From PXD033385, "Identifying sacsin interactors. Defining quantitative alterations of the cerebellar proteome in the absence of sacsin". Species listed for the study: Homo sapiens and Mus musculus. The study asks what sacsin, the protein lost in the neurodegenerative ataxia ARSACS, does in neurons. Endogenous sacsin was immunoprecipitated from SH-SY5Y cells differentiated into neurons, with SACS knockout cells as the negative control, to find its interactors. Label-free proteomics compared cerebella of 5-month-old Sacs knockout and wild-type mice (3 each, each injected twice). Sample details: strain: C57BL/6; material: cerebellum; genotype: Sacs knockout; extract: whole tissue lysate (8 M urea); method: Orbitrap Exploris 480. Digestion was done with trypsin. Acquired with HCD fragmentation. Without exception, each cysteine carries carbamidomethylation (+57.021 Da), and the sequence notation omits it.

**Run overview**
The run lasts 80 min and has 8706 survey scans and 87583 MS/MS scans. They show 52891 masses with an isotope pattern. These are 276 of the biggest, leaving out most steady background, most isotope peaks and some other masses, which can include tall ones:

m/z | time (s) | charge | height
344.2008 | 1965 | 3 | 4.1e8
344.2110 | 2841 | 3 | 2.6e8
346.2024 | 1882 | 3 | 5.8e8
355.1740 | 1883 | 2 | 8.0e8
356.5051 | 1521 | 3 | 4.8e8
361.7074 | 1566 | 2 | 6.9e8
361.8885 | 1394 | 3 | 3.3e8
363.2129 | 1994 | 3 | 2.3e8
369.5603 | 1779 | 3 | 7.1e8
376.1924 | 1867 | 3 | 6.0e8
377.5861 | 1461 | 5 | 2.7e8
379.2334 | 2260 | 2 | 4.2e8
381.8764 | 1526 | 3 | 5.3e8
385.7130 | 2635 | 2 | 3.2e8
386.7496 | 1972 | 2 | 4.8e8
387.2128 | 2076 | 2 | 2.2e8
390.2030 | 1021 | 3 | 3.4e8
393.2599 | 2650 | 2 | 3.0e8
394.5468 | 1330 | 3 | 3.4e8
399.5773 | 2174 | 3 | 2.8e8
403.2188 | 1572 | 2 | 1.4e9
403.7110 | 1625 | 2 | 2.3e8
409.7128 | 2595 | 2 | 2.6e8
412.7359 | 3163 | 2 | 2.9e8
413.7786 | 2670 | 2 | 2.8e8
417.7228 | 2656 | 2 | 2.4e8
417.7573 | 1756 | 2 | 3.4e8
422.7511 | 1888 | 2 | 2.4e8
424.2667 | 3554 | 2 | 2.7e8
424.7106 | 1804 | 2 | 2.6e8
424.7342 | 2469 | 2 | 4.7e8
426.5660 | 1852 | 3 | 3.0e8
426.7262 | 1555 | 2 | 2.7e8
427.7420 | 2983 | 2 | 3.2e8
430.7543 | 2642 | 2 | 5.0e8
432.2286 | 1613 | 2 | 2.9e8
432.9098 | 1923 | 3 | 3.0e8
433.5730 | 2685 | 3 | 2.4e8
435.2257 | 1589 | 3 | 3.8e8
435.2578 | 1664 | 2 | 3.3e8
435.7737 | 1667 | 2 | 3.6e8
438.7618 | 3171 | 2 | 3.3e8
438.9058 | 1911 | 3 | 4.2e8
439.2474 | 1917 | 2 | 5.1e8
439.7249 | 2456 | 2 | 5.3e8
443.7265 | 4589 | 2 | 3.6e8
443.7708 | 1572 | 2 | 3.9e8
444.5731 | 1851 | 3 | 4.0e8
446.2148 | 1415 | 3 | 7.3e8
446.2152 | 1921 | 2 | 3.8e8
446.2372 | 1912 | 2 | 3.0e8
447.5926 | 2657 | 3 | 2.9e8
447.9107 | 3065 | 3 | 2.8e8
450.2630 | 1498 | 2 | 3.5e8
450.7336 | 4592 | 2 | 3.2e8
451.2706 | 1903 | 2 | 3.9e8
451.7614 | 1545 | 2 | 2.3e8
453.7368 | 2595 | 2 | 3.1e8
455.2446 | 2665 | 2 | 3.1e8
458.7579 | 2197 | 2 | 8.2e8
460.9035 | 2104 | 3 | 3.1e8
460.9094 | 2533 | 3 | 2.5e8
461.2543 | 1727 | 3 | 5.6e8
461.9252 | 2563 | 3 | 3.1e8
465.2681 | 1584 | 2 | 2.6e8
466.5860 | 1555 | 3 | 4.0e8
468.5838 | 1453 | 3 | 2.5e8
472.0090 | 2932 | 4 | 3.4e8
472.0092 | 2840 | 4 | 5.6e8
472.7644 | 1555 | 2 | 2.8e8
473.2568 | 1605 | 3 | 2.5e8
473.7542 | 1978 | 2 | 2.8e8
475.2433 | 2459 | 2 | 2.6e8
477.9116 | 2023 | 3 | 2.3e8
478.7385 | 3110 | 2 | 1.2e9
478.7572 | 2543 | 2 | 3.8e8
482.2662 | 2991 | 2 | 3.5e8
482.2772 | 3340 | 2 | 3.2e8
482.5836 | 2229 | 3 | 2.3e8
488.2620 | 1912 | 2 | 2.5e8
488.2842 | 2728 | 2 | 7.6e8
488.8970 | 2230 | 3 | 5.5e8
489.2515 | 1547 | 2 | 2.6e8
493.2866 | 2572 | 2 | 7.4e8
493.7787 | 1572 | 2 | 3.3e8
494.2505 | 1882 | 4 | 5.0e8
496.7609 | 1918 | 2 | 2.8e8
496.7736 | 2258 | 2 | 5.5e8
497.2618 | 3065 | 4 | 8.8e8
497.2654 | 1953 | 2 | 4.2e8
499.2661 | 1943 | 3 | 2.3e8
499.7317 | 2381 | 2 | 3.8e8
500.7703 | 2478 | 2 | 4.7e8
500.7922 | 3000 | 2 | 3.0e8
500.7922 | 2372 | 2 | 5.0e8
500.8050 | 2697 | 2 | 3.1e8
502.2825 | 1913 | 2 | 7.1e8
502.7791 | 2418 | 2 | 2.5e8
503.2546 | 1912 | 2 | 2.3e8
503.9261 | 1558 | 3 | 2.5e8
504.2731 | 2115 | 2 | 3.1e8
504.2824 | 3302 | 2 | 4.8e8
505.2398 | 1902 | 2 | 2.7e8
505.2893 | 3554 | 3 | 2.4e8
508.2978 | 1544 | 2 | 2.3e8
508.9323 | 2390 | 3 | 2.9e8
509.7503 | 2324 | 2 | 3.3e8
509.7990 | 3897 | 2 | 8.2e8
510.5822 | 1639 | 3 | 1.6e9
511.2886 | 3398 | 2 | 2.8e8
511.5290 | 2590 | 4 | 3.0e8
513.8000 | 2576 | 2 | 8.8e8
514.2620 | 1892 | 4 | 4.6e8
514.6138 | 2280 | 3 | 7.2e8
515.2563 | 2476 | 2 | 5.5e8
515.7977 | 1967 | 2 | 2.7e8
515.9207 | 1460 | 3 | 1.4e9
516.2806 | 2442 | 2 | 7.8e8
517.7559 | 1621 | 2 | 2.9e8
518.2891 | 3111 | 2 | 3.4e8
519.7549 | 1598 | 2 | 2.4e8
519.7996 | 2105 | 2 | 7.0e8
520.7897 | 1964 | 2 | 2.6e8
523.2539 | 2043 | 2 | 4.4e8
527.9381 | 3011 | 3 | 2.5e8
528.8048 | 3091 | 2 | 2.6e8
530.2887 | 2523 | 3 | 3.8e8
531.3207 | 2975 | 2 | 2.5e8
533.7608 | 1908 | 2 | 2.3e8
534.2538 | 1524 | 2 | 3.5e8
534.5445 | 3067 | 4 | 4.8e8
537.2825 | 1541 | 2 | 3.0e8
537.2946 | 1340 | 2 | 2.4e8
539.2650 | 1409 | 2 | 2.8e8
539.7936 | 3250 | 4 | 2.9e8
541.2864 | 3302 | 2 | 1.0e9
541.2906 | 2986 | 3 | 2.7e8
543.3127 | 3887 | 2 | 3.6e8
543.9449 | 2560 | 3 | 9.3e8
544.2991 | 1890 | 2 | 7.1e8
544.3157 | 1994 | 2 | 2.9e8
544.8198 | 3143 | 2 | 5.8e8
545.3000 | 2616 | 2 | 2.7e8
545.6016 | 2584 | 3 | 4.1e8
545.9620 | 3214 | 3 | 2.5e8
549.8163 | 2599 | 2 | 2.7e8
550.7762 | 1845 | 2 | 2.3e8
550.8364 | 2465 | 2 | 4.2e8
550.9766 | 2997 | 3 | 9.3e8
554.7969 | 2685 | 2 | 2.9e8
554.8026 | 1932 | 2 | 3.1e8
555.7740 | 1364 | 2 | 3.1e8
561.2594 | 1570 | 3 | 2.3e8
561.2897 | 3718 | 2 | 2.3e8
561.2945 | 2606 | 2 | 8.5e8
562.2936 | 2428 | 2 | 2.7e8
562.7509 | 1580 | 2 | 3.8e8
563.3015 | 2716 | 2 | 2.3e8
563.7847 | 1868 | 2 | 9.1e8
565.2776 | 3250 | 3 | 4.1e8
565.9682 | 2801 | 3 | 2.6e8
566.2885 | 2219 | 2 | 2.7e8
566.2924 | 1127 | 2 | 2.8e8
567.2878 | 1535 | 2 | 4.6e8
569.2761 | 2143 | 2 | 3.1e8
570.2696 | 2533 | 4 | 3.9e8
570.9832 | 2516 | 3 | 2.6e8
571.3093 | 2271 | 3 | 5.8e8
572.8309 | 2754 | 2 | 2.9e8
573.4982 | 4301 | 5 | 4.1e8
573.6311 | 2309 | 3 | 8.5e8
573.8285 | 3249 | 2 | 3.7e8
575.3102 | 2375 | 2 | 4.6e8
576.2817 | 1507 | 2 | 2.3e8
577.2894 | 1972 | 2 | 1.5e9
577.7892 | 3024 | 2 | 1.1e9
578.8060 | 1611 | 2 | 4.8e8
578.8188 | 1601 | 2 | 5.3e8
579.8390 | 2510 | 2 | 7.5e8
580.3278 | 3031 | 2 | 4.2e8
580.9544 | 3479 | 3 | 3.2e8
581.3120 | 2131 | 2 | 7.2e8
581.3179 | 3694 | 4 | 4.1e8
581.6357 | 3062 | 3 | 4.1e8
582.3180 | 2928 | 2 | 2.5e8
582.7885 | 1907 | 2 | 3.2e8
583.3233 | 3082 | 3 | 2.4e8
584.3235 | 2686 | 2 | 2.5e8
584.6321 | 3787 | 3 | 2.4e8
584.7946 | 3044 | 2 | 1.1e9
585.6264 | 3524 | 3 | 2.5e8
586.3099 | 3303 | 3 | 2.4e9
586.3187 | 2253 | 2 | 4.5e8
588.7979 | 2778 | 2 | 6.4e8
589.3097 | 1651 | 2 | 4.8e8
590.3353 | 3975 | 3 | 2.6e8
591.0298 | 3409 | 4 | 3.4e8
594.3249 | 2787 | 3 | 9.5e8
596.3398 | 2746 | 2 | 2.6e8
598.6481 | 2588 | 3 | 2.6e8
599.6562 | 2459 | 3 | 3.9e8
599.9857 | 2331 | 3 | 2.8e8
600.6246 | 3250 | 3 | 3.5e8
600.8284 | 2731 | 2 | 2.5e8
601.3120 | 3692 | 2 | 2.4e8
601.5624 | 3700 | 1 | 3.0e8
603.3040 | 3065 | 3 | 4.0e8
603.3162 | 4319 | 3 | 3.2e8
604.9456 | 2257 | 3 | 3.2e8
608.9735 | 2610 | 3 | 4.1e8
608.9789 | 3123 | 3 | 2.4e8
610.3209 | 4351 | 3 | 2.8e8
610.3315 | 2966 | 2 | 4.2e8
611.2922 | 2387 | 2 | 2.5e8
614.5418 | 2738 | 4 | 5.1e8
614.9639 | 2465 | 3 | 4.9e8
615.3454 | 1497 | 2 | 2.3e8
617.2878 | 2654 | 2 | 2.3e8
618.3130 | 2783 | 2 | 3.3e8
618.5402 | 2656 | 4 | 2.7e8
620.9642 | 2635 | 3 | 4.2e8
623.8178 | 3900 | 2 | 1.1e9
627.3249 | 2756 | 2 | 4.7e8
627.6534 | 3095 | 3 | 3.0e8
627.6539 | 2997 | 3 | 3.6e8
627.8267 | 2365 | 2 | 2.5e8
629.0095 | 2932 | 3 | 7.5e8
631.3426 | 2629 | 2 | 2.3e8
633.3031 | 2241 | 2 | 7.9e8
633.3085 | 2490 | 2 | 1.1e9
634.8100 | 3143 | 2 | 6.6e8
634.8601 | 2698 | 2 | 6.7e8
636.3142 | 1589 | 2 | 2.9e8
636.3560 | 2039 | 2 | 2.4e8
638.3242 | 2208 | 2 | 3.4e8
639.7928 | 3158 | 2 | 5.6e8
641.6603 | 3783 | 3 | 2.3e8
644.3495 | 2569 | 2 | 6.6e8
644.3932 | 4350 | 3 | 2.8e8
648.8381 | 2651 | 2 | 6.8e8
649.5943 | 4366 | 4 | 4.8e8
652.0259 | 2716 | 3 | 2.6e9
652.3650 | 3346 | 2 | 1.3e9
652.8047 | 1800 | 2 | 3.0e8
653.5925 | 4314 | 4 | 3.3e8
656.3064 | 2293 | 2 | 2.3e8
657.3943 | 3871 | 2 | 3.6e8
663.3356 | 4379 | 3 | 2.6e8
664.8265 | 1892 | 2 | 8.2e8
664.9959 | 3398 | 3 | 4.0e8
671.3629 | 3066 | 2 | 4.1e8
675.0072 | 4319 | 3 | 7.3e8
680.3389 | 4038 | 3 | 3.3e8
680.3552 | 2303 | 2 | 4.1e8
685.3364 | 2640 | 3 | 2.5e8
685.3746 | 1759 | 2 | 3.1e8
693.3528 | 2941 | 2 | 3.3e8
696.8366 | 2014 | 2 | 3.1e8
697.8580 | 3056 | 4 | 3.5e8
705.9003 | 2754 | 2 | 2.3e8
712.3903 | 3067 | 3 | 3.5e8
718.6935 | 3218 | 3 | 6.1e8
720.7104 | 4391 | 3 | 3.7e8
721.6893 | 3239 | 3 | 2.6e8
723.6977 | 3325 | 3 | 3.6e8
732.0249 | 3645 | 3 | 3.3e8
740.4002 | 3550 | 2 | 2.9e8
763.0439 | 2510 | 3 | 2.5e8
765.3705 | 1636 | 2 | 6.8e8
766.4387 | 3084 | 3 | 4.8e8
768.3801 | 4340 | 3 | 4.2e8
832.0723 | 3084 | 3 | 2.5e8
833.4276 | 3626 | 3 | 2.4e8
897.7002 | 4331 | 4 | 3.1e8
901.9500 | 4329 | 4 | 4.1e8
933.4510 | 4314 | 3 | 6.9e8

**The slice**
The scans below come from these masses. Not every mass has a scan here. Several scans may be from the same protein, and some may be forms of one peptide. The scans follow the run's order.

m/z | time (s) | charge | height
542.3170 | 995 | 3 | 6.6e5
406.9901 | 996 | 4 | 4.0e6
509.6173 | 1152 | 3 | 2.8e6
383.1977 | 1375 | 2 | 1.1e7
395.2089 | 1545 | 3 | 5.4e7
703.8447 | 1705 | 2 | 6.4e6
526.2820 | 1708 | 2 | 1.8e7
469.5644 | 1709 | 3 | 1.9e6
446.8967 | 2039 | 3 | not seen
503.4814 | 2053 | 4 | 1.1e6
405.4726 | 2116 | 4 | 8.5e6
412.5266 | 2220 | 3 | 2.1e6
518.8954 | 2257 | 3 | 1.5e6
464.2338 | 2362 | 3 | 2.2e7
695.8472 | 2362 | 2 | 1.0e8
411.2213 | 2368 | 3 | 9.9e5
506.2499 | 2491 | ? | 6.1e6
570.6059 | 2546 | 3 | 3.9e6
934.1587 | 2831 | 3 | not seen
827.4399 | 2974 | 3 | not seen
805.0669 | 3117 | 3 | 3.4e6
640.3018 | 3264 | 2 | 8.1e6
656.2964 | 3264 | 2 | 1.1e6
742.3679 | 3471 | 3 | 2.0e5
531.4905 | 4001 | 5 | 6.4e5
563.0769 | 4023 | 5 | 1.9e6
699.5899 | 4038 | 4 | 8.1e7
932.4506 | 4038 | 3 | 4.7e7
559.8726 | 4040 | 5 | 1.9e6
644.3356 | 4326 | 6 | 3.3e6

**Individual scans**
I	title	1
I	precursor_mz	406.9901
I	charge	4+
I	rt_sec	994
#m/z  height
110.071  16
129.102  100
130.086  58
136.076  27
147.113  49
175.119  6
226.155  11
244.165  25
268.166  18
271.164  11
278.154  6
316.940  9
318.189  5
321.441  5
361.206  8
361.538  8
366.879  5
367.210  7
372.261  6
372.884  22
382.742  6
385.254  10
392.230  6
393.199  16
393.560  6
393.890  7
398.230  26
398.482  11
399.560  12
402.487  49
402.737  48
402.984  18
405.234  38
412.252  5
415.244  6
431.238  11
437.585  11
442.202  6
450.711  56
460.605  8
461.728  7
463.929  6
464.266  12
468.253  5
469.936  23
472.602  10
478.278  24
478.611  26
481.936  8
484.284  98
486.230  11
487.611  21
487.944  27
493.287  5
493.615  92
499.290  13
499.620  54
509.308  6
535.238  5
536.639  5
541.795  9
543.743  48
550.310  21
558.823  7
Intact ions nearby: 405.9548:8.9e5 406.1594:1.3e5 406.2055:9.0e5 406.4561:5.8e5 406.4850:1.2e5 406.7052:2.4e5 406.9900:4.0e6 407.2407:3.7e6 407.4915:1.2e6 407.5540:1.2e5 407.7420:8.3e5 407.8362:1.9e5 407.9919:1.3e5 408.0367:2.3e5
Assignments: [(147.113, "y(1) +K"), (412.252, "y(4) +PPA"), (509.308, "y(5) +P"), (382.742, "y(7)²⁺ +VR"), (415.244, "y(11)³⁺"), (318.189, "b(5)²⁺"), (431.238, "b(7)²⁺ +PE"), (558.823, "b(9)²⁺ +VR"), (372.884, "b(9)³⁺"), (405.234, "b(10)³⁺ +P"), (437.585, "b(11)³⁺ +P"), (469.936, "b(12)³⁺ +P"), (493.615, "b(13)³⁺ +A"), (129.102, "y(1)-H2O"), (130.086, "y(1)-NH3"), (550.310, "b(9)-NH3²⁺"), (402.487, "p-H2O⁴⁺"), (402.737, "p-NH3⁴⁺")]
Match: QPRPRPEVRPPPAK [99%]
From: Myelin-associated oligodendrocyte basic protein (Mobp, Q9D2P8)

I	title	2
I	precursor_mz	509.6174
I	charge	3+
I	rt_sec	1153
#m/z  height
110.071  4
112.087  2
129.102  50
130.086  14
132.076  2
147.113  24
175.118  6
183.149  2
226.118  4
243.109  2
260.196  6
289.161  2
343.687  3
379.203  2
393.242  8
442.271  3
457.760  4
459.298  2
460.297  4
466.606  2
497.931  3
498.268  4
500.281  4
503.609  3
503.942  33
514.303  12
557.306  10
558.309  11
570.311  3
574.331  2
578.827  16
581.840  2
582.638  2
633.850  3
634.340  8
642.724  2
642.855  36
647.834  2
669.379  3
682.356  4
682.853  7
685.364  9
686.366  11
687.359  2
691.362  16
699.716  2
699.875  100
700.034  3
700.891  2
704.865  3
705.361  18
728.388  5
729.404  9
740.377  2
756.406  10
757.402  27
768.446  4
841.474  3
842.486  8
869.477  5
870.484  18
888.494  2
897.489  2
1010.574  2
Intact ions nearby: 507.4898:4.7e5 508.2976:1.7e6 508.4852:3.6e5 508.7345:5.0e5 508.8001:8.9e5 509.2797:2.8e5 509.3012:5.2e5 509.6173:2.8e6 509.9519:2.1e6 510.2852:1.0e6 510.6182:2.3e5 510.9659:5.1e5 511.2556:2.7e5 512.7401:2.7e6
Assignments: [(175.118, "y(1) +R"), (393.242, "y(6)²⁺"), (457.760, "y(7)²⁺ +E"), (514.303, "y(8)²⁺ +L"), (578.827, "y(9)²⁺ +E"), (642.855, "y(10)²⁺ +Q"), (699.875, "y(11)²⁺ +N"), (570.311, "y(4)-NH3"), (669.379, "y(5)-NH3"), (768.446, "y(6)-NH3"), (897.489, "y(7)-NH3"), (1010.574, "y(8)-NH3"), (633.850, "y(10)-H2O²⁺"), (634.340, "y(10)-NH3²⁺"), (691.362, "y(11)-NH3²⁺"), (226.118, "b(2)-NH3"), (503.609, "p-H2O³⁺"), (503.942, "p-NH3³⁺"), (243.109, "int(NQ)"), (112.087, "imm. R-NH3")]
Match: KNQELEVVRQQR [99%]
From: Dynactin subunit 1 (Dctn1, O08788)

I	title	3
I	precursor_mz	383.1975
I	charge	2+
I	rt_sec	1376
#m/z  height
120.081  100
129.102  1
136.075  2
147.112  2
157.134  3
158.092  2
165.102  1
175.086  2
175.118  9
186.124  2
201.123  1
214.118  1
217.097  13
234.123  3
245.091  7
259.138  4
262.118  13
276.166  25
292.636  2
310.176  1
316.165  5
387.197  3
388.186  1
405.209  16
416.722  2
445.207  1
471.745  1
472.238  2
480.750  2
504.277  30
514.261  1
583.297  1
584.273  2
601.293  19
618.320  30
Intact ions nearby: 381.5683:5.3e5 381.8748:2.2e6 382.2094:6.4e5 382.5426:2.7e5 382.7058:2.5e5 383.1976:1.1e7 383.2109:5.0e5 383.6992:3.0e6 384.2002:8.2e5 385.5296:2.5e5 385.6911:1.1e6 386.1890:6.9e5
Assignments: [(147.112, "y(1) +K"), (504.277, "y(5)"), (618.320, "y(6) +N"), (262.118, "b(2) +FN"), (129.102, "y(1)-H2O"), (601.293, "y(6)-NH3"), (245.091, "b(2)-NH3"), (234.123, "a(2)"), (120.081, "imm. F")]
Match: FNGQATK [35%]
From: Myopalladin (MYPN, Q86TC9, Homo sapiens), if the peptide is right

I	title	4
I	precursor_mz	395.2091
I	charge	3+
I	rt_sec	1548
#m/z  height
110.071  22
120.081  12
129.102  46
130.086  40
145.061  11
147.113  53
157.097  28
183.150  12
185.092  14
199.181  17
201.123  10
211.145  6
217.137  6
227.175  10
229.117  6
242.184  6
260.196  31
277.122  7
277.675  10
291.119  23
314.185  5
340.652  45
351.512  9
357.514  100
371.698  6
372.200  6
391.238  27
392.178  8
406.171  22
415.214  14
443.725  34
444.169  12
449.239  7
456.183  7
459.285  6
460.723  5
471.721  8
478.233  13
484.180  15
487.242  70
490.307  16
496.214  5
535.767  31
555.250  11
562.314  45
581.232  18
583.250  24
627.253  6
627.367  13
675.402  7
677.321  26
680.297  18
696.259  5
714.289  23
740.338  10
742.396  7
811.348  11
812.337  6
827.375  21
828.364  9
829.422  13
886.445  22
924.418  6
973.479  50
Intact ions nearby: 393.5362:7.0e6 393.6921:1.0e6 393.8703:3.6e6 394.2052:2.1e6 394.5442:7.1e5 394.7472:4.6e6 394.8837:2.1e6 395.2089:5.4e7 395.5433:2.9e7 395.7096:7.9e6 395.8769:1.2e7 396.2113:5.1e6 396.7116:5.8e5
Assignments: [(147.113, "y(1) +K"), (260.196, "y(2) +L"), (391.238, "y(3) +M"), (490.307, "y(4) +V"), (627.367, "y(5) +H"), (314.185, "y(5)²⁺"), (742.396, "y(6) +D"), (371.698, "y(6)²⁺"), (829.422, "y(7) +S"), (415.214, "y(7)²⁺"), (886.445, "y(8) +G"), (443.725, "y(8)²⁺"), (973.479, "y(9) +S"), (487.242, "y(9)²⁺"), (535.767, "y(10)²⁺ +P"), (357.514, "y(10)³⁺"), (211.145, "b(2) +LP"), (924.418, "b(9)"), (129.102, "y(1)-H2O"), (130.086, "y(1)-NH3"), (242.184, "y(2)-H2O"), (478.233, "y(9)-H2O²⁺"), (183.150, "a(2)"), (145.061, "int(SG)"), (157.097, "int(PS-CO)"), (185.092, "int(PS)"), (444.169, "int(PSGSD)"), (581.232, "int(PSGSDH)"), (110.071, "imm. H")]
Match: LPSGSDHVMLK [99%]
From: Neural cell adhesion molecule 1 (Ncam1, P13595)

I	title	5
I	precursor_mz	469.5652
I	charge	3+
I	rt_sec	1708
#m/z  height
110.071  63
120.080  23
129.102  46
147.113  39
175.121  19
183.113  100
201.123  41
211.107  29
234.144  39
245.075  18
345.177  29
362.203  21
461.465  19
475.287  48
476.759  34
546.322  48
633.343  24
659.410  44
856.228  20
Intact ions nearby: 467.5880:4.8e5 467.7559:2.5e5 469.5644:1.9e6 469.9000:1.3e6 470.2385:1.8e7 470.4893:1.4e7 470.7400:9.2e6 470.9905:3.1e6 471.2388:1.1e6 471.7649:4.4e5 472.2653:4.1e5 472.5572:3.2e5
Assignments: [(147.113, "y(1) +K"), (234.144, "y(2) +S"), (362.203, "y(3) +Q"), (475.287, "y(4) +I"), (546.322, "y(5) +A"), (659.410, "y(6) +L"), (129.102, "y(1)-H2O"), (345.177, "y(3)-NH3"), (211.107, "b(2)-H2O"), (201.123, "a(2)"), (245.075, "int(DE)")]
Match: EVDEQM(+15.99)LAIQSK [99%]
From: Tubulin beta-3 chain (Tubb3, Q9ERD7) (or a close relative)

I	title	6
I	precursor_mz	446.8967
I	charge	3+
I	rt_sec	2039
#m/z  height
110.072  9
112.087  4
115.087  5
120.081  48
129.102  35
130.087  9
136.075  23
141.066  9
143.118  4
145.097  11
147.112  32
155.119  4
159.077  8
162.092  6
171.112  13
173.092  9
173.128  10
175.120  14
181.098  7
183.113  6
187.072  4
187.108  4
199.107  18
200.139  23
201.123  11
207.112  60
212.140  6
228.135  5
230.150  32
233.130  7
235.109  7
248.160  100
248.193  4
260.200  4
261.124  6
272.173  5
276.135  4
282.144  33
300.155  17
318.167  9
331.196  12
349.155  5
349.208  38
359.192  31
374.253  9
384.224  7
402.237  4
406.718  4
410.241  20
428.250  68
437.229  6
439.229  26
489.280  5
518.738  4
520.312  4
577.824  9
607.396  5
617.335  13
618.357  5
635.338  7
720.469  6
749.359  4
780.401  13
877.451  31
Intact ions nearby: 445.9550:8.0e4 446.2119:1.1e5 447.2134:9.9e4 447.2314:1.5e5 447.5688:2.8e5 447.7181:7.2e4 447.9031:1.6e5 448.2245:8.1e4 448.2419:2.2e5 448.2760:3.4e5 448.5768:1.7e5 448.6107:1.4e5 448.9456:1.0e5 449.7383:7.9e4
Assignments: [(147.112, "y(1) +K"), (374.253, "y(3) +AR"), (489.280, "y(4) +D"), (617.335, "y(5) +Q"), (780.401, "y(6) +Y"), (877.451, "y(7) +P"), (439.229, "y(7)²⁺"), (235.109, "b(2) +SF"), (349.155, "b(3) +N"), (129.102, "y(1)-H2O"), (130.087, "y(1)-NH3"), (207.112, "a(2)"), (112.087, "imm. R-NH3"), (120.081, "imm. F"), (136.075, "imm. Y")]
Match: SFNLPYQDARK [99%]
From: ATP-binding cassette sub-family F member 1 (Abcf1, Q6P542)

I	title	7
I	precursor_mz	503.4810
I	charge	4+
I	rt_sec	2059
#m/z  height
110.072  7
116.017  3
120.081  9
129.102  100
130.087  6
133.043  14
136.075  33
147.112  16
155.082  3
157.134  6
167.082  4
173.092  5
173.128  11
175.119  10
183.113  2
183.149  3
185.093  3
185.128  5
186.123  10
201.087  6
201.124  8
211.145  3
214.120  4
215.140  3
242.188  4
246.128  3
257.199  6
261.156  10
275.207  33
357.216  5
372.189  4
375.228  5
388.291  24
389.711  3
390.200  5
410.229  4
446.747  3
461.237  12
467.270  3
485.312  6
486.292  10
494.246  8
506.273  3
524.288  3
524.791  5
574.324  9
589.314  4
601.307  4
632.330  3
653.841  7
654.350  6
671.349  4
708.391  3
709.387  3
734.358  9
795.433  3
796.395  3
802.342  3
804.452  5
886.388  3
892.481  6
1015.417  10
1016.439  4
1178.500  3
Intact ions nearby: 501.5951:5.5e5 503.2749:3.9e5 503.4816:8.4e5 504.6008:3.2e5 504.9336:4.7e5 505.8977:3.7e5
Assignments: [(147.112, "y(1) +K"), (261.156, "y(2) +N"), (390.200, "y(3) +E"), (461.237, "y(4) +A"), (574.324, "y(5) +I"), (734.358, "y(6) +C"), (214.120, "b(2) +NV"), (886.388, "b(8)"), (1015.417, "b(9) +E"), (1178.500, "b(10) +Y"), (129.102, "y(1)-H2O"), (130.087, "y(1)-NH3"), (372.189, "y(3)-H2O"), (802.342, "b(14)-H2O²⁺"), (186.123, "a(2)"), (133.043, "imm. C(cam)"), (136.075, "imm. Y")]
Match: NVDKNDEAEYVCIAENK [99%]
From: Neural cell adhesion molecule 1 (Ncam1, P13595)

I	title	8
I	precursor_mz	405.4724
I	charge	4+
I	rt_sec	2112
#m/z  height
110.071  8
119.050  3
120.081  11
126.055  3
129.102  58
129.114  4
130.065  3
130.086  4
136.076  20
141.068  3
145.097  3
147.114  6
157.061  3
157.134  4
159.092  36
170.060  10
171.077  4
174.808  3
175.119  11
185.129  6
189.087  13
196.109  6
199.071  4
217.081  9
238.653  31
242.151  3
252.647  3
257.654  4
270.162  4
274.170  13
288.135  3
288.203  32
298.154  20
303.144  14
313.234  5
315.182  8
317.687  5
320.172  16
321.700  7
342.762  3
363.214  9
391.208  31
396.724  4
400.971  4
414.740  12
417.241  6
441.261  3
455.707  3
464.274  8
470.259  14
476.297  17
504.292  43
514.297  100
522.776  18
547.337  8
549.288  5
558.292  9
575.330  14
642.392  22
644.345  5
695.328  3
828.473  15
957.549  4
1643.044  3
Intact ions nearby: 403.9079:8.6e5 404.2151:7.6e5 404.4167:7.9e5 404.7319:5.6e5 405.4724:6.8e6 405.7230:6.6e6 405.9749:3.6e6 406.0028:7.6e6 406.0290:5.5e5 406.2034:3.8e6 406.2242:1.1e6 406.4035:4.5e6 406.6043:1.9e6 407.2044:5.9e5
Assignments: [(175.119, "y(1) +R"), (288.203, "y(2) +I"), (417.241, "y(3) +E"), (514.297, "y(4) +P"), (257.654, "y(4)²⁺"), (642.392, "y(5) +K"), (321.700, "y(5)²⁺"), (828.473, "y(6) +W"), (414.740, "y(6)²⁺"), (522.776, "y(8)²⁺ +SE"), (558.292, "y(9)²⁺ +A"), (320.172, "b(2) +YR"), (391.208, "b(3) +A"), (196.109, "b(3)²⁺"), (504.292, "b(4) +L"), (252.647, "b(4)²⁺"), (575.330, "b(5) +A"), (470.259, "y(7)-H2O²⁺"), (549.288, "y(9)-H2O²⁺"), (303.144, "b(2)-NH3"), (644.345, "b(6)-H2O"), (363.214, "a(3)"), (476.297, "a(4)"), (547.337, "a(5)"), (400.971, "p-H2O⁴⁺"), (157.134, "int(AL-CO)"), (185.129, "int(AL)"), (189.087, "int(SE-CO)"), (199.071, "int(SE-H2O)"), (217.081, "int(SE)"), (315.182, "int(WK)"), (129.114, "imm. R"), (136.076, "imm. Y"), (159.092, "imm. W")]
Match: YRALASEWKPEIR [99%]
From: Neural cell adhesion molecule 1 (Ncam1, P13595)

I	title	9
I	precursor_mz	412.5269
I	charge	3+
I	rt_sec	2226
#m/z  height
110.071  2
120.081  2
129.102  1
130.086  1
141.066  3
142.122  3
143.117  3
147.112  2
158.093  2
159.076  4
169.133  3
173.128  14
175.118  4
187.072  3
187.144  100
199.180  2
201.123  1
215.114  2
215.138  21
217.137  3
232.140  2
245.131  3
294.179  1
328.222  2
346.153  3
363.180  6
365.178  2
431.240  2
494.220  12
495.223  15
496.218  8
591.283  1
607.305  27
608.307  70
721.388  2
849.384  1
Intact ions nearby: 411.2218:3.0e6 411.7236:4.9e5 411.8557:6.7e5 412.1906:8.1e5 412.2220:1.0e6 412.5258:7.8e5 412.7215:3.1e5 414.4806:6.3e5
Assignments: [(147.112, "y(1) +K"), (294.179, "y(2) +F"), (431.240, "y(3) +H"), (849.384, "y(6) +ESW(+15.99)"), (201.123, "b(2) +SL"), (129.102, "y(1)-H2O"), (130.086, "y(1)-NH3"), (173.128, "a(2)"), (110.071, "imm. H"), (120.081, "imm. F")]
Match: SLGEESW(+15.99)HFK [40%]
From: Neural cell adhesion molecule 1 (Ncam1, P13595), if the peptide is right

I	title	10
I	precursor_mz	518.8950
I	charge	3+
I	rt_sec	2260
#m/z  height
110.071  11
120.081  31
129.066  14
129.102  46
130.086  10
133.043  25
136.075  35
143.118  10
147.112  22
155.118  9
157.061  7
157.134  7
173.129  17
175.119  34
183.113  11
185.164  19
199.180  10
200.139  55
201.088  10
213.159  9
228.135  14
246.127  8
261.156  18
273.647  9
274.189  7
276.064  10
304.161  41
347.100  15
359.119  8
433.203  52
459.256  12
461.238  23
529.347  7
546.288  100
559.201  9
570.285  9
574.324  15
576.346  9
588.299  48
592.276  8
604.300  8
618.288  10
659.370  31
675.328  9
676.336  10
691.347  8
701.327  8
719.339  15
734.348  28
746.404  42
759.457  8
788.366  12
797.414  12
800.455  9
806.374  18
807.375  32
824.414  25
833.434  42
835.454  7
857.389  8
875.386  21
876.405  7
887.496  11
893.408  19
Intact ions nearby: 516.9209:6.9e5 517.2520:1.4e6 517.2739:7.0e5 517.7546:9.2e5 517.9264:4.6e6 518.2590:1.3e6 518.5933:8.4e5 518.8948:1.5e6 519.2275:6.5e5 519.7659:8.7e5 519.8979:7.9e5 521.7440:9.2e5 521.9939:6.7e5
Against scan 7, the neutral mass is about 456.23 Da lighter. The peaks in common include that scan's y(1), y(2), y(4), y(5) and y(6).
Assignments: [(147.112, "y(1) +K"), (261.156, "y(2) +N"), (461.238, "y(4) +AE"), (574.324, "y(5) +I"), (734.348, "y(6) +C"), (833.434, "y(7) +V"), (359.119, "b(3) +NDE"), (559.201, "b(5) +AE"), (129.102, "y(1)-H2O"), (130.086, "y(1)-NH3"), (133.043, "imm. C(cam)"), (136.075, "imm. Y")]
Match: NDEAEYVCIAENK [99%]
From: Neural cell adhesion molecule 1 (Ncam1, P13595)

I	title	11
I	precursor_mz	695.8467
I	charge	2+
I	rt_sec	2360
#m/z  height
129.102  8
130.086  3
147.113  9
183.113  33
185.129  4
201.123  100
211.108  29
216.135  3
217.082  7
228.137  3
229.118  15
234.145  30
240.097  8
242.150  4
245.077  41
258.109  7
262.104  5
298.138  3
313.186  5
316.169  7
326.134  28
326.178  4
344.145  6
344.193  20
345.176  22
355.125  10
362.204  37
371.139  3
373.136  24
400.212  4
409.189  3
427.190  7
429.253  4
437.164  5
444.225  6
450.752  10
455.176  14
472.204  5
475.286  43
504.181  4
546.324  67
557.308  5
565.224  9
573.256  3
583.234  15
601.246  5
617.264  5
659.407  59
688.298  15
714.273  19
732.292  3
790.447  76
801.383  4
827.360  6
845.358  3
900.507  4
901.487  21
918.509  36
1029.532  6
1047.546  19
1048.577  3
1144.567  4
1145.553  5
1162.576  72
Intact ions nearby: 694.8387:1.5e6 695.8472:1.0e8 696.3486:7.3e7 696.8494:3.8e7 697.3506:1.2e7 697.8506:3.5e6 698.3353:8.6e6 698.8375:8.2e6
Relative to scan 5, this peptide measures about 15.99 Da lighter. Shared peaks include scan 5's y(1), y(2), y(3), y(4), y(5) and y(6).
Assignments: [(147.113, "y(1) +K"), (234.145, "y(2) +S"), (362.204, "y(3) +Q"), (475.286, "y(4) +I"), (546.324, "y(5) +A"), (659.407, "y(6) +L"), (790.447, "y(7) +M"), (918.509, "y(8) +Q"), (1047.546, "y(9) +E"), (1162.576, "y(10) +D"), (229.118, "b(2) +EV"), (344.145, "b(3) +D"), (601.246, "b(5) +EQ"), (732.292, "b(6) +M"), (129.102, "y(1)-H2O"), (130.086, "y(1)-NH3"), (216.135, "y(2)-H2O"), (344.193, "y(3)-H2O"), (345.176, "y(3)-NH3"), (901.487, "y(8)-NH3"), (450.752, "y(8)-H2O²⁺"), (1029.532, "y(9)-H2O"), (1144.567, "y(10)-H2O"), (1145.553, "y(10)-NH3"), (211.108, "b(2)-H2O"), (326.134, "b(3)-H2O"), (455.176, "b(4)-H2O"), (583.234, "b(5)-H2O"), (714.273, "b(6)-H2O"), (827.360, "b(7)-H2O"), (201.123, "a(2)"), (185.129, "int(LA)"), (217.082, "int(DE-CO)"), (240.097, "int(EQ-H2O)"), (242.150, "int(IQ)"), (245.077, "int(DE)"), (258.109, "int(EQ)"), (313.186, "int(AIQ)"), (316.169, "int(MLA)"), (355.125, "int(DEQ-H2O)"), (373.136, "int(DEQ)"), (429.253, "int(MLAI)"), (444.225, "int(QMLA)"), (472.204, "int(VDEQ)")]
Match: EVDEQMLAIQSK [99%]
From: Tubulin beta-3 chain (Tubb3, Q9ERD7) (or a close relative)

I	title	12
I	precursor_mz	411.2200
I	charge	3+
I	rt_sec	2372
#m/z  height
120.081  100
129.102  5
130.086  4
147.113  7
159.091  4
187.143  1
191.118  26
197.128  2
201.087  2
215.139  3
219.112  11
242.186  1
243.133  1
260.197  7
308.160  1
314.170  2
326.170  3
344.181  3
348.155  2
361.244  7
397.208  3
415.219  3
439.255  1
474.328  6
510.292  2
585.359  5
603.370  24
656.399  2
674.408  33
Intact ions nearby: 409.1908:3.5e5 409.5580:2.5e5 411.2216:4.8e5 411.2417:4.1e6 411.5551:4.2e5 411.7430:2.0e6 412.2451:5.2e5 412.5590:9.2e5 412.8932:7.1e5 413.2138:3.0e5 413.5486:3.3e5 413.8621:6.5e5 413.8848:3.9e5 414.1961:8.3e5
Assignments: [(147.113, "y(1) +K"), (243.133, "b(2) +EL"), (129.102, "y(1)-H2O"), (130.086, "y(1)-NH3"), (215.139, "a(2)"), (159.091, "imm. W")]
Match: ELWLYHTAAK [60%]; or KSPDSDVAATLK [5%]
Another sequence also explains some of the peaks.
From: Volume-regulated anion channel subunit LRRC8A (Lrrc8a, Q80WG5), if the peptide is right
Probable second peptide in the scan: FAELTLK, 2+, precursor 411.24. Ions: b(2) 219.112, y(2) 260.197, b(3) 348.155, y(3) 361.244, y(4) 474.328, y(5) 603.370, y(6) 674.408

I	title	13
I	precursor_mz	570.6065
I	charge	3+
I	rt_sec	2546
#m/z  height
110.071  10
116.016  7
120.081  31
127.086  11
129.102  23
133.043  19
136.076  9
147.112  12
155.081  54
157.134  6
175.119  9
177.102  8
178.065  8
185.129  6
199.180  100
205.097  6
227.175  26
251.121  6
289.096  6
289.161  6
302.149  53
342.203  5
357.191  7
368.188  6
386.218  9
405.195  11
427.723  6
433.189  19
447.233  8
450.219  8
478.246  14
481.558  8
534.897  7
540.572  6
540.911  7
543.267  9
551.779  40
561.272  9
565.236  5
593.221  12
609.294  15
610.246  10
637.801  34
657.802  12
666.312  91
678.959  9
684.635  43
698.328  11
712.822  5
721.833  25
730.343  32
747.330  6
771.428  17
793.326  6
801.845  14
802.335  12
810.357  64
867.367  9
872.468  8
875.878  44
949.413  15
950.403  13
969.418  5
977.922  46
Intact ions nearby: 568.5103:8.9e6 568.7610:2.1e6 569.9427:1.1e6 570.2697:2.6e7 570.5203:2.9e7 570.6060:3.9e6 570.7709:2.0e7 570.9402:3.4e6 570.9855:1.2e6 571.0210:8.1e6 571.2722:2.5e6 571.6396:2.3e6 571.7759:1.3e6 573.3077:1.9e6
Assignments: [(147.112, "y(1) +K"), (771.428, "y(7)"), (386.218, "y(7)²⁺"), (872.468, "y(8) +T"), (129.102, "y(1)-H2O"), (120.081, "imm. F")]
Match: M(+15.99)DEGNFKTPDIDLAK [60%]
From: Neural cell adhesion molecule 1 (Ncam1, P13595), if the peptide is right
Probable second peptide in the scan: IIPGFMCQGGDFTRHNGTGGR, 4+, precursor 570.27. Ions: y(1) 175.119, b(2) 227.175, y(3) 289.161, y(5) 447.233, y(6) 561.272, y(7) 698.328

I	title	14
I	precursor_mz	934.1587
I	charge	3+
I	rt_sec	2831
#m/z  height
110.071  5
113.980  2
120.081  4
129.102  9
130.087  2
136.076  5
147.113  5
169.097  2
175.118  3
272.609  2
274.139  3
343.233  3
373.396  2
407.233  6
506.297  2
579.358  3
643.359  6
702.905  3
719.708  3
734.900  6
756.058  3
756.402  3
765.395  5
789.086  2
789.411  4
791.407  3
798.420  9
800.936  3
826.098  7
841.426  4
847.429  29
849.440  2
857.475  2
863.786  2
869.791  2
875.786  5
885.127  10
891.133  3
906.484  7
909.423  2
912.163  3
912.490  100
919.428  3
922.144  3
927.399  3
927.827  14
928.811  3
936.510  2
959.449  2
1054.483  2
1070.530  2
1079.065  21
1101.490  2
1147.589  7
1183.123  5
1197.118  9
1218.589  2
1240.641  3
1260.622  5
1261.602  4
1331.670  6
Assignments: [(147.113, "y(1) +K"), (407.233, "y(3) +M(+15.99)L"), (506.297, "y(4) +V"), (643.359, "y(5) +H"), (734.900, "y(13)²⁺"), (1240.641, "y(22)²⁺"), (791.407, "b(7)"), (1331.670, "b(11)"), (800.936, "b(13)²⁺ +IR"), (857.475, "b(14)²⁺ +L"), (1079.065, "b(19)²⁺"), (1147.589, "b(20)²⁺ +H"), (1197.118, "b(21)²⁺ +V"), (129.102, "y(1)-H2O"), (130.087, "y(1)-NH3"), (343.233, "y(3)-CH4SO"), (579.358, "y(5)-CH4SO"), (702.905, "y(13)-CH4SO²⁺"), (1070.530, "b(19)-NH3²⁺"), (912.490, "p-CH4SO³⁺"), (927.827, "p-H2O³⁺"), (110.071, "imm. H"), (136.076, "imm. Y")]
Match: YRALASEWKPEIRLPSGSDHVM(+15.99)LK isolated at M+1 [90%]
From: Neural cell adhesion molecule 1 (Ncam1, P13595)

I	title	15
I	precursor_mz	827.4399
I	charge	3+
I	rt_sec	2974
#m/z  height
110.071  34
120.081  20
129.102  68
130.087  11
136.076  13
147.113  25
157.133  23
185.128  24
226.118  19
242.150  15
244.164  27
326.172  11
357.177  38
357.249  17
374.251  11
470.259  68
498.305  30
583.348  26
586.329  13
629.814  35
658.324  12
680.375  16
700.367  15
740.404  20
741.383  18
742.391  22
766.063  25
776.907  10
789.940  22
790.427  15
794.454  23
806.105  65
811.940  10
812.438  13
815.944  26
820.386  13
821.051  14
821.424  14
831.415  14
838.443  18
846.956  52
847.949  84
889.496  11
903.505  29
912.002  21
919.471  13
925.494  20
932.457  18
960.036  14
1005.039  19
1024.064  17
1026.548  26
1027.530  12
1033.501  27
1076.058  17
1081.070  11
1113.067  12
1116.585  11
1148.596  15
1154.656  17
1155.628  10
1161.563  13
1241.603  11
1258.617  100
Assignments: [(147.113, "y(1) +K"), (847.949, "y(15)²⁺"), (912.002, "y(16)²⁺ +K"), (1005.039, "y(17)²⁺ +W"), (1113.067, "y(19)²⁺ +SE"), (742.391, "y(19)³⁺"), (1148.596, "y(20)²⁺ +A"), (766.063, "y(20)³⁺"), (185.128, "b(2) +AL"), (658.324, "b(6)"), (789.940, "b(14)²⁺"), (919.471, "b(17)²⁺ +GSD"), (129.102, "y(1)-H2O"), (130.087, "y(1)-NH3"), (838.443, "y(8)-CH4SO"), (790.427, "y(14)-H2O²⁺"), (1081.070, "y(19)-CH4SO²⁺"), (157.133, "a(2)"), (806.105, "p-CH4SO³⁺"), (821.424, "p-H2O³⁺"), (110.071, "imm. H")]
Match: ALASEWKPEIRLPSGSDHVM(+15.99)LK [90%]
From: Neural cell adhesion molecule 1 (Ncam1, P13595)

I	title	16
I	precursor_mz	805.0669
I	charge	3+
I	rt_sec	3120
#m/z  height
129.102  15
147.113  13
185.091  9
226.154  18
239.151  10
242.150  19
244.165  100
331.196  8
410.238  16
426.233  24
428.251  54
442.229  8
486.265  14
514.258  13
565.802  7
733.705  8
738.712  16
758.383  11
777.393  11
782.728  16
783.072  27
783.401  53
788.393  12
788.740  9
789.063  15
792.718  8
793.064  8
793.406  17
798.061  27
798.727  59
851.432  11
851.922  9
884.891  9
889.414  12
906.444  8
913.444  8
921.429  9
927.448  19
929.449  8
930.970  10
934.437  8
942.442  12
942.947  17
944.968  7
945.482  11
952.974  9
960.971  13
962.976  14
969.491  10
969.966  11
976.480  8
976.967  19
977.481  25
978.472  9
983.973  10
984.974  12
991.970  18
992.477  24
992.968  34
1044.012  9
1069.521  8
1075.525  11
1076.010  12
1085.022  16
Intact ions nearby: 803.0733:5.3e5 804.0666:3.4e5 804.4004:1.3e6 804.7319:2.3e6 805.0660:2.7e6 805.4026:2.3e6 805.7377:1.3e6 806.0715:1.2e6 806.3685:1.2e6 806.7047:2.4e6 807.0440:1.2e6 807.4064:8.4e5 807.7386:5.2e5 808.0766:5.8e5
Assignments: no assignments
Match: unassigned

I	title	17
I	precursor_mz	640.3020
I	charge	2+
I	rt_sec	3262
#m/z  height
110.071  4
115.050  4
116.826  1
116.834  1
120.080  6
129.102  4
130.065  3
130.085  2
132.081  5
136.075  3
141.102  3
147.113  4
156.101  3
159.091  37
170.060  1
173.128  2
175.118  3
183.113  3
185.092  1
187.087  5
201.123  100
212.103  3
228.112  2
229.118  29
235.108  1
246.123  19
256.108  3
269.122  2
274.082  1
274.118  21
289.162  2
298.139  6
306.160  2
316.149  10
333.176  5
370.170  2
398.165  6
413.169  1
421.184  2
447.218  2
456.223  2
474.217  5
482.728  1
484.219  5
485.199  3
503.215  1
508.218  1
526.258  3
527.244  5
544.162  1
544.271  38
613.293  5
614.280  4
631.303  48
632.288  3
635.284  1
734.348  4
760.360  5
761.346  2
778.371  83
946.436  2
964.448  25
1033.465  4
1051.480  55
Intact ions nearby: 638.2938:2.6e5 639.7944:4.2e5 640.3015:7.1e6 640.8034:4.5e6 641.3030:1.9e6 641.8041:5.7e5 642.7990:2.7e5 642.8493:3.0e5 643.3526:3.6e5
Assignments: [(147.113, "y(1) +K"), (333.176, "y(3) +GE"), (447.218, "y(4) +N"), (544.271, "y(5) +P"), (631.303, "y(6) +S"), (778.371, "y(7) +F"), (964.448, "y(8) +W"), (482.728, "y(8)²⁺"), (1051.480, "y(9) +S"), (229.118, "b(2) +DI"), (316.149, "b(3) +S"), (129.102, "y(1)-H2O"), (130.085, "y(1)-NH3"), (526.258, "y(5)-H2O"), (527.244, "y(5)-NH3"), (613.293, "y(6)-H2O"), (614.280, "y(6)-NH3"), (760.360, "y(7)-H2O"), (761.346, "y(7)-NH3"), (946.436, "y(8)-H2O"), (474.217, "y(8)-NH3²⁺"), (1033.465, "y(9)-H2O"), (298.139, "b(3)-H2O"), (484.219, "b(4)-H2O"), (201.123, "a(2)"), (185.092, "int(SP)"), (212.103, "int(PN)"), (235.108, "int(FS)"), (246.123, "int(SW-CO)"), (256.108, "int(SW-H2O)"), (269.122, "int(PNG)"), (274.118, "int(SW)"), (398.165, "int(PNGE)"), (421.184, "int(SWF)"), (508.218, "int(SWFS)"), (120.080, "imm. F"), (159.091, "imm. W")]
Match: DISWFSPNGEK [99%]
From: Neural cell adhesion molecule 1 (Ncam1, P13595)

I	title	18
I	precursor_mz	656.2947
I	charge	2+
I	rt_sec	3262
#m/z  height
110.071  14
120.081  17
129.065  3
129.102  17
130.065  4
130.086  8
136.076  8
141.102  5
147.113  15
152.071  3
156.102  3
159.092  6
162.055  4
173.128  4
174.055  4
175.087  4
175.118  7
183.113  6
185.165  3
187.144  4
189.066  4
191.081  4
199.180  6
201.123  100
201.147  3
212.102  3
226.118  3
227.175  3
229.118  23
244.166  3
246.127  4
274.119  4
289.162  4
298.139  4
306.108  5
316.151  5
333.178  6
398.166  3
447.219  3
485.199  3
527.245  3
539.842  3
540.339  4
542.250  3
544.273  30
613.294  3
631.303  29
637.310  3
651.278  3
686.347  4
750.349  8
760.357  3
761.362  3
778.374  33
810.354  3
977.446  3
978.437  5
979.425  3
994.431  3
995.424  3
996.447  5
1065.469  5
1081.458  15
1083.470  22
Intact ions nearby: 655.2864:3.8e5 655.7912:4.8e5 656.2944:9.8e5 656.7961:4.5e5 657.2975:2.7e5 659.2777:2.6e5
Relative to scan 17, this peptide measures about 31.99 Da heavier. The peaks in common include that scan's b(2), b(3), y(1), y(3), y(4), y(5), y(6) and y(7). Shifted by that mass: that scan's y(8) to 996.447, y(9) to 1083.470.
Assignments: [(147.113, "y(1) +K"), (333.178, "y(3) +GE"), (447.219, "y(4) +N"), (544.273, "y(5) +P"), (631.303, "y(6) +S"), (778.374, "y(7) +F"), (996.447, "y(8) +W(+31.99)"), (1083.470, "y(9) +S"), (542.250, "y(9)²⁺"), (229.118, "b(2) +DI"), (316.151, "b(3) +S"), (979.425, "b(8)"), (129.102, "y(1)-H2O"), (130.086, "y(1)-NH3"), (527.245, "y(5)-NH3"), (613.294, "y(6)-H2O"), (760.357, "y(7)-H2O"), (978.437, "y(8)-H2O"), (1065.469, "y(9)-H2O"), (298.139, "b(3)-H2O"), (201.123, "a(2)"), (212.102, "int(PN)"), (306.108, "int(SW(+31.99))"), (398.166, "int(PNGE)"), (120.081, "imm. F"), (159.092, "imm. W")]
Match: DISW(+31.99)FSPNGEK [90%]
From: Neural cell adhesion molecule 1 (Ncam1, P13595)

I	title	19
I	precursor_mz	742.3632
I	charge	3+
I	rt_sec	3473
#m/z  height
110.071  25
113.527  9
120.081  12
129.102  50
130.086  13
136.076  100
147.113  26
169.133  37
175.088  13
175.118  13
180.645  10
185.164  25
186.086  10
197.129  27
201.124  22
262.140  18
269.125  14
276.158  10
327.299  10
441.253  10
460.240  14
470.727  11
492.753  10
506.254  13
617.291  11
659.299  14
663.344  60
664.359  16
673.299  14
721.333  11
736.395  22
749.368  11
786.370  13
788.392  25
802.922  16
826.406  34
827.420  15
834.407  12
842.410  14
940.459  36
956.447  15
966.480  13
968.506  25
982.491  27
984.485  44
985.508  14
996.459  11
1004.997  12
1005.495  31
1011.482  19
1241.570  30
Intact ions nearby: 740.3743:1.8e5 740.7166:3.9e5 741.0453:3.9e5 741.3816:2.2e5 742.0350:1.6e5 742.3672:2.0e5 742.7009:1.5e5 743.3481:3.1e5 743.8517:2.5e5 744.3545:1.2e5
Assignments: [(147.113, "y(1) +K"), (262.140, "y(2) +D"), (659.299, "y(5) +SFY"), (984.485, "y(8) +P(+15.99)VI"), (492.753, "y(8)²⁺"), (663.344, "b(5)"), (826.406, "b(6) +Y"), (940.459, "b(7) +N"), (470.727, "b(7)²⁺"), (1011.482, "b(8) +A"), (506.254, "b(8)²⁺"), (1241.570, "b(10) +TE"), (827.420, "b(14)²⁺"), (982.491, "b(16)²⁺ +FY"), (129.102, "y(1)-H2O"), (130.086, "y(1)-NH3"), (966.480, "y(8)-H2O"), (186.086, "int(NA)"), (201.124, "int(IS)"), (120.081, "imm. F"), (136.076, "imm. Y")]
Match: RLETYYNATEP(+15.99)VISFYDK [60%]
From: Adenylate kinase isoenzyme 1 (Ak1, Q9R0Y5), if the peptide is right

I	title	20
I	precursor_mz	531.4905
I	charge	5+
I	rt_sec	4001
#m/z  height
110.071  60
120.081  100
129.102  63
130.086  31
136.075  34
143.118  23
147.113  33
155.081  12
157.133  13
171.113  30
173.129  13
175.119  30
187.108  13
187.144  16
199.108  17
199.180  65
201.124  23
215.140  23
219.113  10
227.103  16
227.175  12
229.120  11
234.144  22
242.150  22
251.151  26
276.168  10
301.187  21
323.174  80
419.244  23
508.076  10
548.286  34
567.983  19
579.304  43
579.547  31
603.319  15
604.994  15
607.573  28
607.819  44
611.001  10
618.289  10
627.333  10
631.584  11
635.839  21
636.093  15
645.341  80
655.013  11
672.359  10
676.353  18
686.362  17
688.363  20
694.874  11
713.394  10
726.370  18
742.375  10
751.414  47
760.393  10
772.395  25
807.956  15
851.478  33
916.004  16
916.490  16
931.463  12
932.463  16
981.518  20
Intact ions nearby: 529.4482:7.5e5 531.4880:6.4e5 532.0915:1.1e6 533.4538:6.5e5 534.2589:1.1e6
Assignments: [(147.113, "y(1) +K"), (234.144, "y(2) +S"), (676.353, "y(6)"), (694.874, "y(12)²⁺"), (751.414, "y(13)²⁺ +L"), (807.956, "y(14)²⁺ +L"), (851.478, "y(15)²⁺ +S"), (567.983, "y(15)³⁺"), (916.004, "y(16)²⁺ +E"), (611.001, "y(16)³⁺"), (981.518, "y(17)²⁺ +M"), (688.363, "y(18)³⁺ +T"), (726.370, "y(19)³⁺ +N"), (227.175, "b(2) +II"), (129.102, "y(1)-H2O"), (130.086, "y(1)-NH3"), (215.140, "y(4)-NH3²⁺"), (772.395, "y(7)-NH3"), (686.362, "y(12)-NH3²⁺"), (199.180, "a(2)"), (110.071, "imm. H")]
Match: IILHNTMESLLERGEKLDDLVSK [99%]
From: Synaptobrevin homolog YKT6 (Ykt6, Q9CQW1)

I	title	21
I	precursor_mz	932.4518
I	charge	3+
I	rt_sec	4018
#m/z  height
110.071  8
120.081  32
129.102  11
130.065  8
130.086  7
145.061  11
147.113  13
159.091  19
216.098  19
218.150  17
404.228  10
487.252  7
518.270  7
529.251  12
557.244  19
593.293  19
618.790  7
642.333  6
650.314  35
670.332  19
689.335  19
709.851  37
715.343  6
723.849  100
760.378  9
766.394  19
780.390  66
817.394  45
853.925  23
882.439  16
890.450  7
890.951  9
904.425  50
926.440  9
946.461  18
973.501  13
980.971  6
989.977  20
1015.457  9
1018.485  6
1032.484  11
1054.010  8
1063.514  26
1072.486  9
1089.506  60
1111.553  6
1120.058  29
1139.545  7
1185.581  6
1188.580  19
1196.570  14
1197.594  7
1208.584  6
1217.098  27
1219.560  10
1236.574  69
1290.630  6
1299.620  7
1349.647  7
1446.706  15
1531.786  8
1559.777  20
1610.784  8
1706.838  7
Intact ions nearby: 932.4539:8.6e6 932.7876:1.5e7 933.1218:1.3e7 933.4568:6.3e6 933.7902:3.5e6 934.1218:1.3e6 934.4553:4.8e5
Assignments: [(147.113, "y(1) +K"), (218.150, "y(2) +A"), (404.228, "y(3) +W"), (518.270, "y(4) +N"), (689.335, "y(6) +GN"), (760.378, "y(7) +A"), (904.425, "y(9) +SG"), (1032.484, "y(10) +Q"), (1089.506, "y(11) +G"), (1236.574, "y(12) +F"), (618.790, "y(12)²⁺"), (1349.647, "y(13) +I"), (1610.784, "y(15) +NF"), (1063.514, "y(19)²⁺"), (1120.058, "y(20)²⁺ +L"), (1188.580, "y(21)²⁺ +H"), (1217.098, "y(22)²⁺ +G"), (1290.630, "y(23)²⁺ +F"), (145.061, "b(2) +SG"), (216.098, "b(3) +A"), (557.244, "b(6) +FGH"), (670.332, "b(7) +L"), (817.394, "b(8) +F"), (973.501, "b(9) +R"), (487.252, "b(9)²⁺"), (1185.581, "b(11) +PD"), (593.293, "b(11)²⁺"), (1299.620, "b(12) +N"), (650.314, "b(12)²⁺"), (1446.706, "b(13) +F"), (723.849, "b(13)²⁺"), (1559.777, "b(14) +I"), (780.390, "b(14)²⁺"), (1706.838, "b(15) +F"), (853.925, "b(15)²⁺"), (882.439, "b(16)²⁺ +G"), (946.461, "b(17)²⁺ +Q"), (989.977, "b(18)²⁺ +S"), (1018.485, "b(19)²⁺ +G"), (1054.010, "b(20)²⁺ +A"), (1139.545, "b(22)²⁺ +GN"), (1196.570, "b(23)²⁺ +N"), (129.102, "y(1)-H2O"), (130.086, "y(1)-NH3"), (1015.457, "y(10)-NH3"), (1072.486, "y(11)-NH3"), (1219.560, "y(12)-NH3"), (1111.553, "y(20)-NH3²⁺"), (1208.584, "y(22)-NH3²⁺"), (715.343, "b(13)-NH3²⁺"), (980.971, "b(18)-H2O²⁺"), (529.251, "a(6)"), (642.333, "a(7)"), (1531.786, "a(14)"), (926.440, "p-H2O³⁺"), (110.071, "imm. H"), (120.081, "imm. F"), (159.091, "imm. W")]
Match: SGAFGHLFRPDNFIFGQSGAGNNWAK [99%]
From: Tubulin beta-3 chain (Tubb3, Q9ERD7)

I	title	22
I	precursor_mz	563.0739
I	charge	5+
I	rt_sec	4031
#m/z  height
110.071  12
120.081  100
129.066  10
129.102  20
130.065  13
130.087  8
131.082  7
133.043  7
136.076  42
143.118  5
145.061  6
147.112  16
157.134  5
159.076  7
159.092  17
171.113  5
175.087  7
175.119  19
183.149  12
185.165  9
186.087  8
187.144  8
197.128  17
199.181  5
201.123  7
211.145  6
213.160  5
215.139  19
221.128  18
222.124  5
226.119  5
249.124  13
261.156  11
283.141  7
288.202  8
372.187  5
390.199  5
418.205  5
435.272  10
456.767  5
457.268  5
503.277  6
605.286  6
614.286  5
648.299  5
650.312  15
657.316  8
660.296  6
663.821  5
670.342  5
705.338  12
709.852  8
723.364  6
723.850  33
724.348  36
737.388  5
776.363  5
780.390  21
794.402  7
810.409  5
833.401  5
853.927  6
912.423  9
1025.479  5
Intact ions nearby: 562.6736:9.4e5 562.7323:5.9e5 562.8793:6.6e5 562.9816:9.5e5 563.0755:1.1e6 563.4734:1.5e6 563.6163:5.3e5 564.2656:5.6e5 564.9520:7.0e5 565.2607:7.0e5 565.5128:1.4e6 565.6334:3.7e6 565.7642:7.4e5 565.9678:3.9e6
Assignments: [(147.112, "y(1) +K"), (648.299, "y(5)"), (705.338, "y(6) +G"), (776.363, "y(7) +A"), (833.401, "y(8) +G"), (145.061, "b(2) +SG"), (670.342, "b(7)"), (650.312, "b(12)²⁺"), (723.850, "b(13)²⁺ +F"), (780.390, "b(14)²⁺ +I"), (853.927, "b(15)²⁺ +F"), (129.102, "y(1)-H2O"), (130.087, "y(1)-NH3"), (201.123, "y(2)-NH3"), (186.087, "int(GAG)"), (110.071, "imm. H"), (120.081, "imm. F"), (159.092, "imm. W"), (724.348, "b(13)²⁺ M+1")]
Match: SGAFGHLFRPDNFIFGQSGAGNNW(+15.99)AK [35%]
From: Tubulin beta-3 chain (Tubb3, Q9ERD7), if the peptide is right

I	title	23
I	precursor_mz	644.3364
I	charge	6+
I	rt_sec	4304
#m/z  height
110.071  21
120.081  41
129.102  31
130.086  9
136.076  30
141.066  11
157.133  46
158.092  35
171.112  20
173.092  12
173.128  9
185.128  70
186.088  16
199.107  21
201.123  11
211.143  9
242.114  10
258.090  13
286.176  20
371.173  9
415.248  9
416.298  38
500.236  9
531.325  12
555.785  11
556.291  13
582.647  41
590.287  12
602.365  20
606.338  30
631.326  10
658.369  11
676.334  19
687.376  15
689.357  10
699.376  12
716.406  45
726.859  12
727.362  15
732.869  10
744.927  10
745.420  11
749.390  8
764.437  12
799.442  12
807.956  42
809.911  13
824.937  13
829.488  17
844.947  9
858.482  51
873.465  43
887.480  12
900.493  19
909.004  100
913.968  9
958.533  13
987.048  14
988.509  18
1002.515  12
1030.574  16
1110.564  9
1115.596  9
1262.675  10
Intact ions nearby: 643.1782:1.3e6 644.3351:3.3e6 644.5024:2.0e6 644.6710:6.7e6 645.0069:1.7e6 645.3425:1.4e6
Assignments: [(416.298, "y(3) +LRK"), (531.325, "y(4) +D"), (602.365, "y(5) +A"), (716.406, "y(6) +N"), (829.488, "y(7) +L"), (415.248, "y(7)²⁺"), (764.437, "y(13)²⁺"), (807.956, "y(14)²⁺ +S"), (858.482, "y(15)²⁺ +T"), (909.004, "y(16)²⁺ +T"), (606.338, "y(16)³⁺"), (958.533, "y(17)²⁺ +V"), (987.048, "y(18)²⁺ +G"), (658.369, "y(18)³⁺"), (1030.574, "y(19)²⁺ +S"), (687.376, "y(19)³⁺"), (185.128, "b(2) +LA"), (286.176, "b(3) +T"), (129.102, "y(1)-H2O"), (130.086, "y(1)-NH3"), (699.376, "y(6)-NH3"), (799.442, "y(14)-NH3²⁺"), (900.493, "y(16)-NH3²⁺"), (689.357, "b(13)-H2O²⁺"), (157.133, "a(2)"), (158.092, "int(GQ-CO)"), (171.112, "int(TP-CO)"), (173.092, "int(AT)"), (173.128, "int(VT-CO)"), (186.088, "int(GQ)"), (199.107, "int(TP)"), (201.123, "int(VT)"), (110.071, "imm. H"), (120.081, "imm. F"), (136.076, "imm. Y")]
Match: LATPTYGDLNHLVSATM(+15.99)SGVTTSLRFPGQLNADLRK [90%]
From: Tubulin beta-3 chain (Tubb3, Q9ERD7)

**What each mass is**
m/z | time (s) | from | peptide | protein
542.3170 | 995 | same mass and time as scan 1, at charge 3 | QPRPRPEVRPPPAK | Mobp
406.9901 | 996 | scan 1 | QPRPRPEVRPPPAK | Mobp
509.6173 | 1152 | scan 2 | KNQELEVVRQQR | Dctn1
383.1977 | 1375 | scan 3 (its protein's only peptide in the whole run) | FNGQATK (only a guess) | MYPN, if the peptide is right (rests on one peptide)
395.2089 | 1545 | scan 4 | LPSGSDHVMLK | Ncam1
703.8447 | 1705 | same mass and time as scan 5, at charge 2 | EVDEQM(+15.99)LAIQSK | Tubb3 (or a close relative)
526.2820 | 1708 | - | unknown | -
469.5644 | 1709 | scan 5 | EVDEQM(+15.99)LAIQSK | Tubb3 (or a close relative)
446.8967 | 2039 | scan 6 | SFNLPYQDARK | Abcf1
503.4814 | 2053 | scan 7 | NVDKNDEAEYVCIAENK | Ncam1
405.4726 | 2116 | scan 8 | YRALASEWKPEIR | Ncam1
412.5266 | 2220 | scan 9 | SLGEESW(+15.99)HFK (only a guess) | Ncam1, if the peptide is right
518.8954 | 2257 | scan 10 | NDEAEYVCIAENK | Ncam1
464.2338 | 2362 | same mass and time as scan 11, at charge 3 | EVDEQMLAIQSK | Tubb3 (or a close relative)
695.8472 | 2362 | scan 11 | EVDEQMLAIQSK | Tubb3 (or a close relative)
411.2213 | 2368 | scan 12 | ELWLYHTAAK (uncertain) | Lrrc8a, if the peptide is right
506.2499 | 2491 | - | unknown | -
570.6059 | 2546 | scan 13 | M(+15.99)DEGNFKTPDIDLAK (uncertain) | Ncam1, if the peptide is right
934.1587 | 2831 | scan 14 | YRALASEWKPEIRLPSGSDHVM(+15.99)LK isolated at M+1 | Ncam1
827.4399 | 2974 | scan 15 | ALASEWKPEIRLPSGSDHVM(+15.99)LK | Ncam1
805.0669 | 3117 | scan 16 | unknown | -
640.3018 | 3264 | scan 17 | DISWFSPNGEK | Ncam1
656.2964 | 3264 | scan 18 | DISW(+31.99)FSPNGEK | Ncam1
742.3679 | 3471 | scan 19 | RLETYYNATEP(+15.99)VISFYDK (uncertain) | Ak1, if the peptide is right
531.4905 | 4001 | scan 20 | IILHNTMESLLERGEKLDDLVSK | Ykt6
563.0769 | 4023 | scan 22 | SGAFGHLFRPDNFIFGQSGAGNNW(+15.99)AK (only a guess) | Tubb3, if the peptide is right
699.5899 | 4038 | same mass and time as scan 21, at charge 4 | SGAFGHLFRPDNFIFGQSGAGNNWAK | Tubb3
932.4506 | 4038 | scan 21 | SGAFGHLFRPDNFIFGQSGAGNNWAK | Tubb3
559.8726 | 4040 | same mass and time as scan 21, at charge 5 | SGAFGHLFRPDNFIFGQSGAGNNWAK | Tubb3
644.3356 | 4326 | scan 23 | LATPTYGDLNHLVSATM(+15.99)SGVTTSLRFPGQLNADLRK | Tubb3

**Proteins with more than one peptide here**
- Scans 4, 7, 8, 10, 14, 15, 17 and 18: 7 peptides of Neural cell adhesion molecule 1 (Ncam1, P13595). These scans cover residues 51-61, 277-293 and 639-662 of its 1115 residues. Scans 9 and 13 may belong here too.
- Scans 5, 11, 21 and 23: 3 peptides of Tubulin beta-3 chain (Tubb3, Q9ERD7). These scans cover residues 78-103, 217-252 and 325-336 of its 450 residues. 1 of the peptides could also come from a close relative. Scan 22 may belong here too.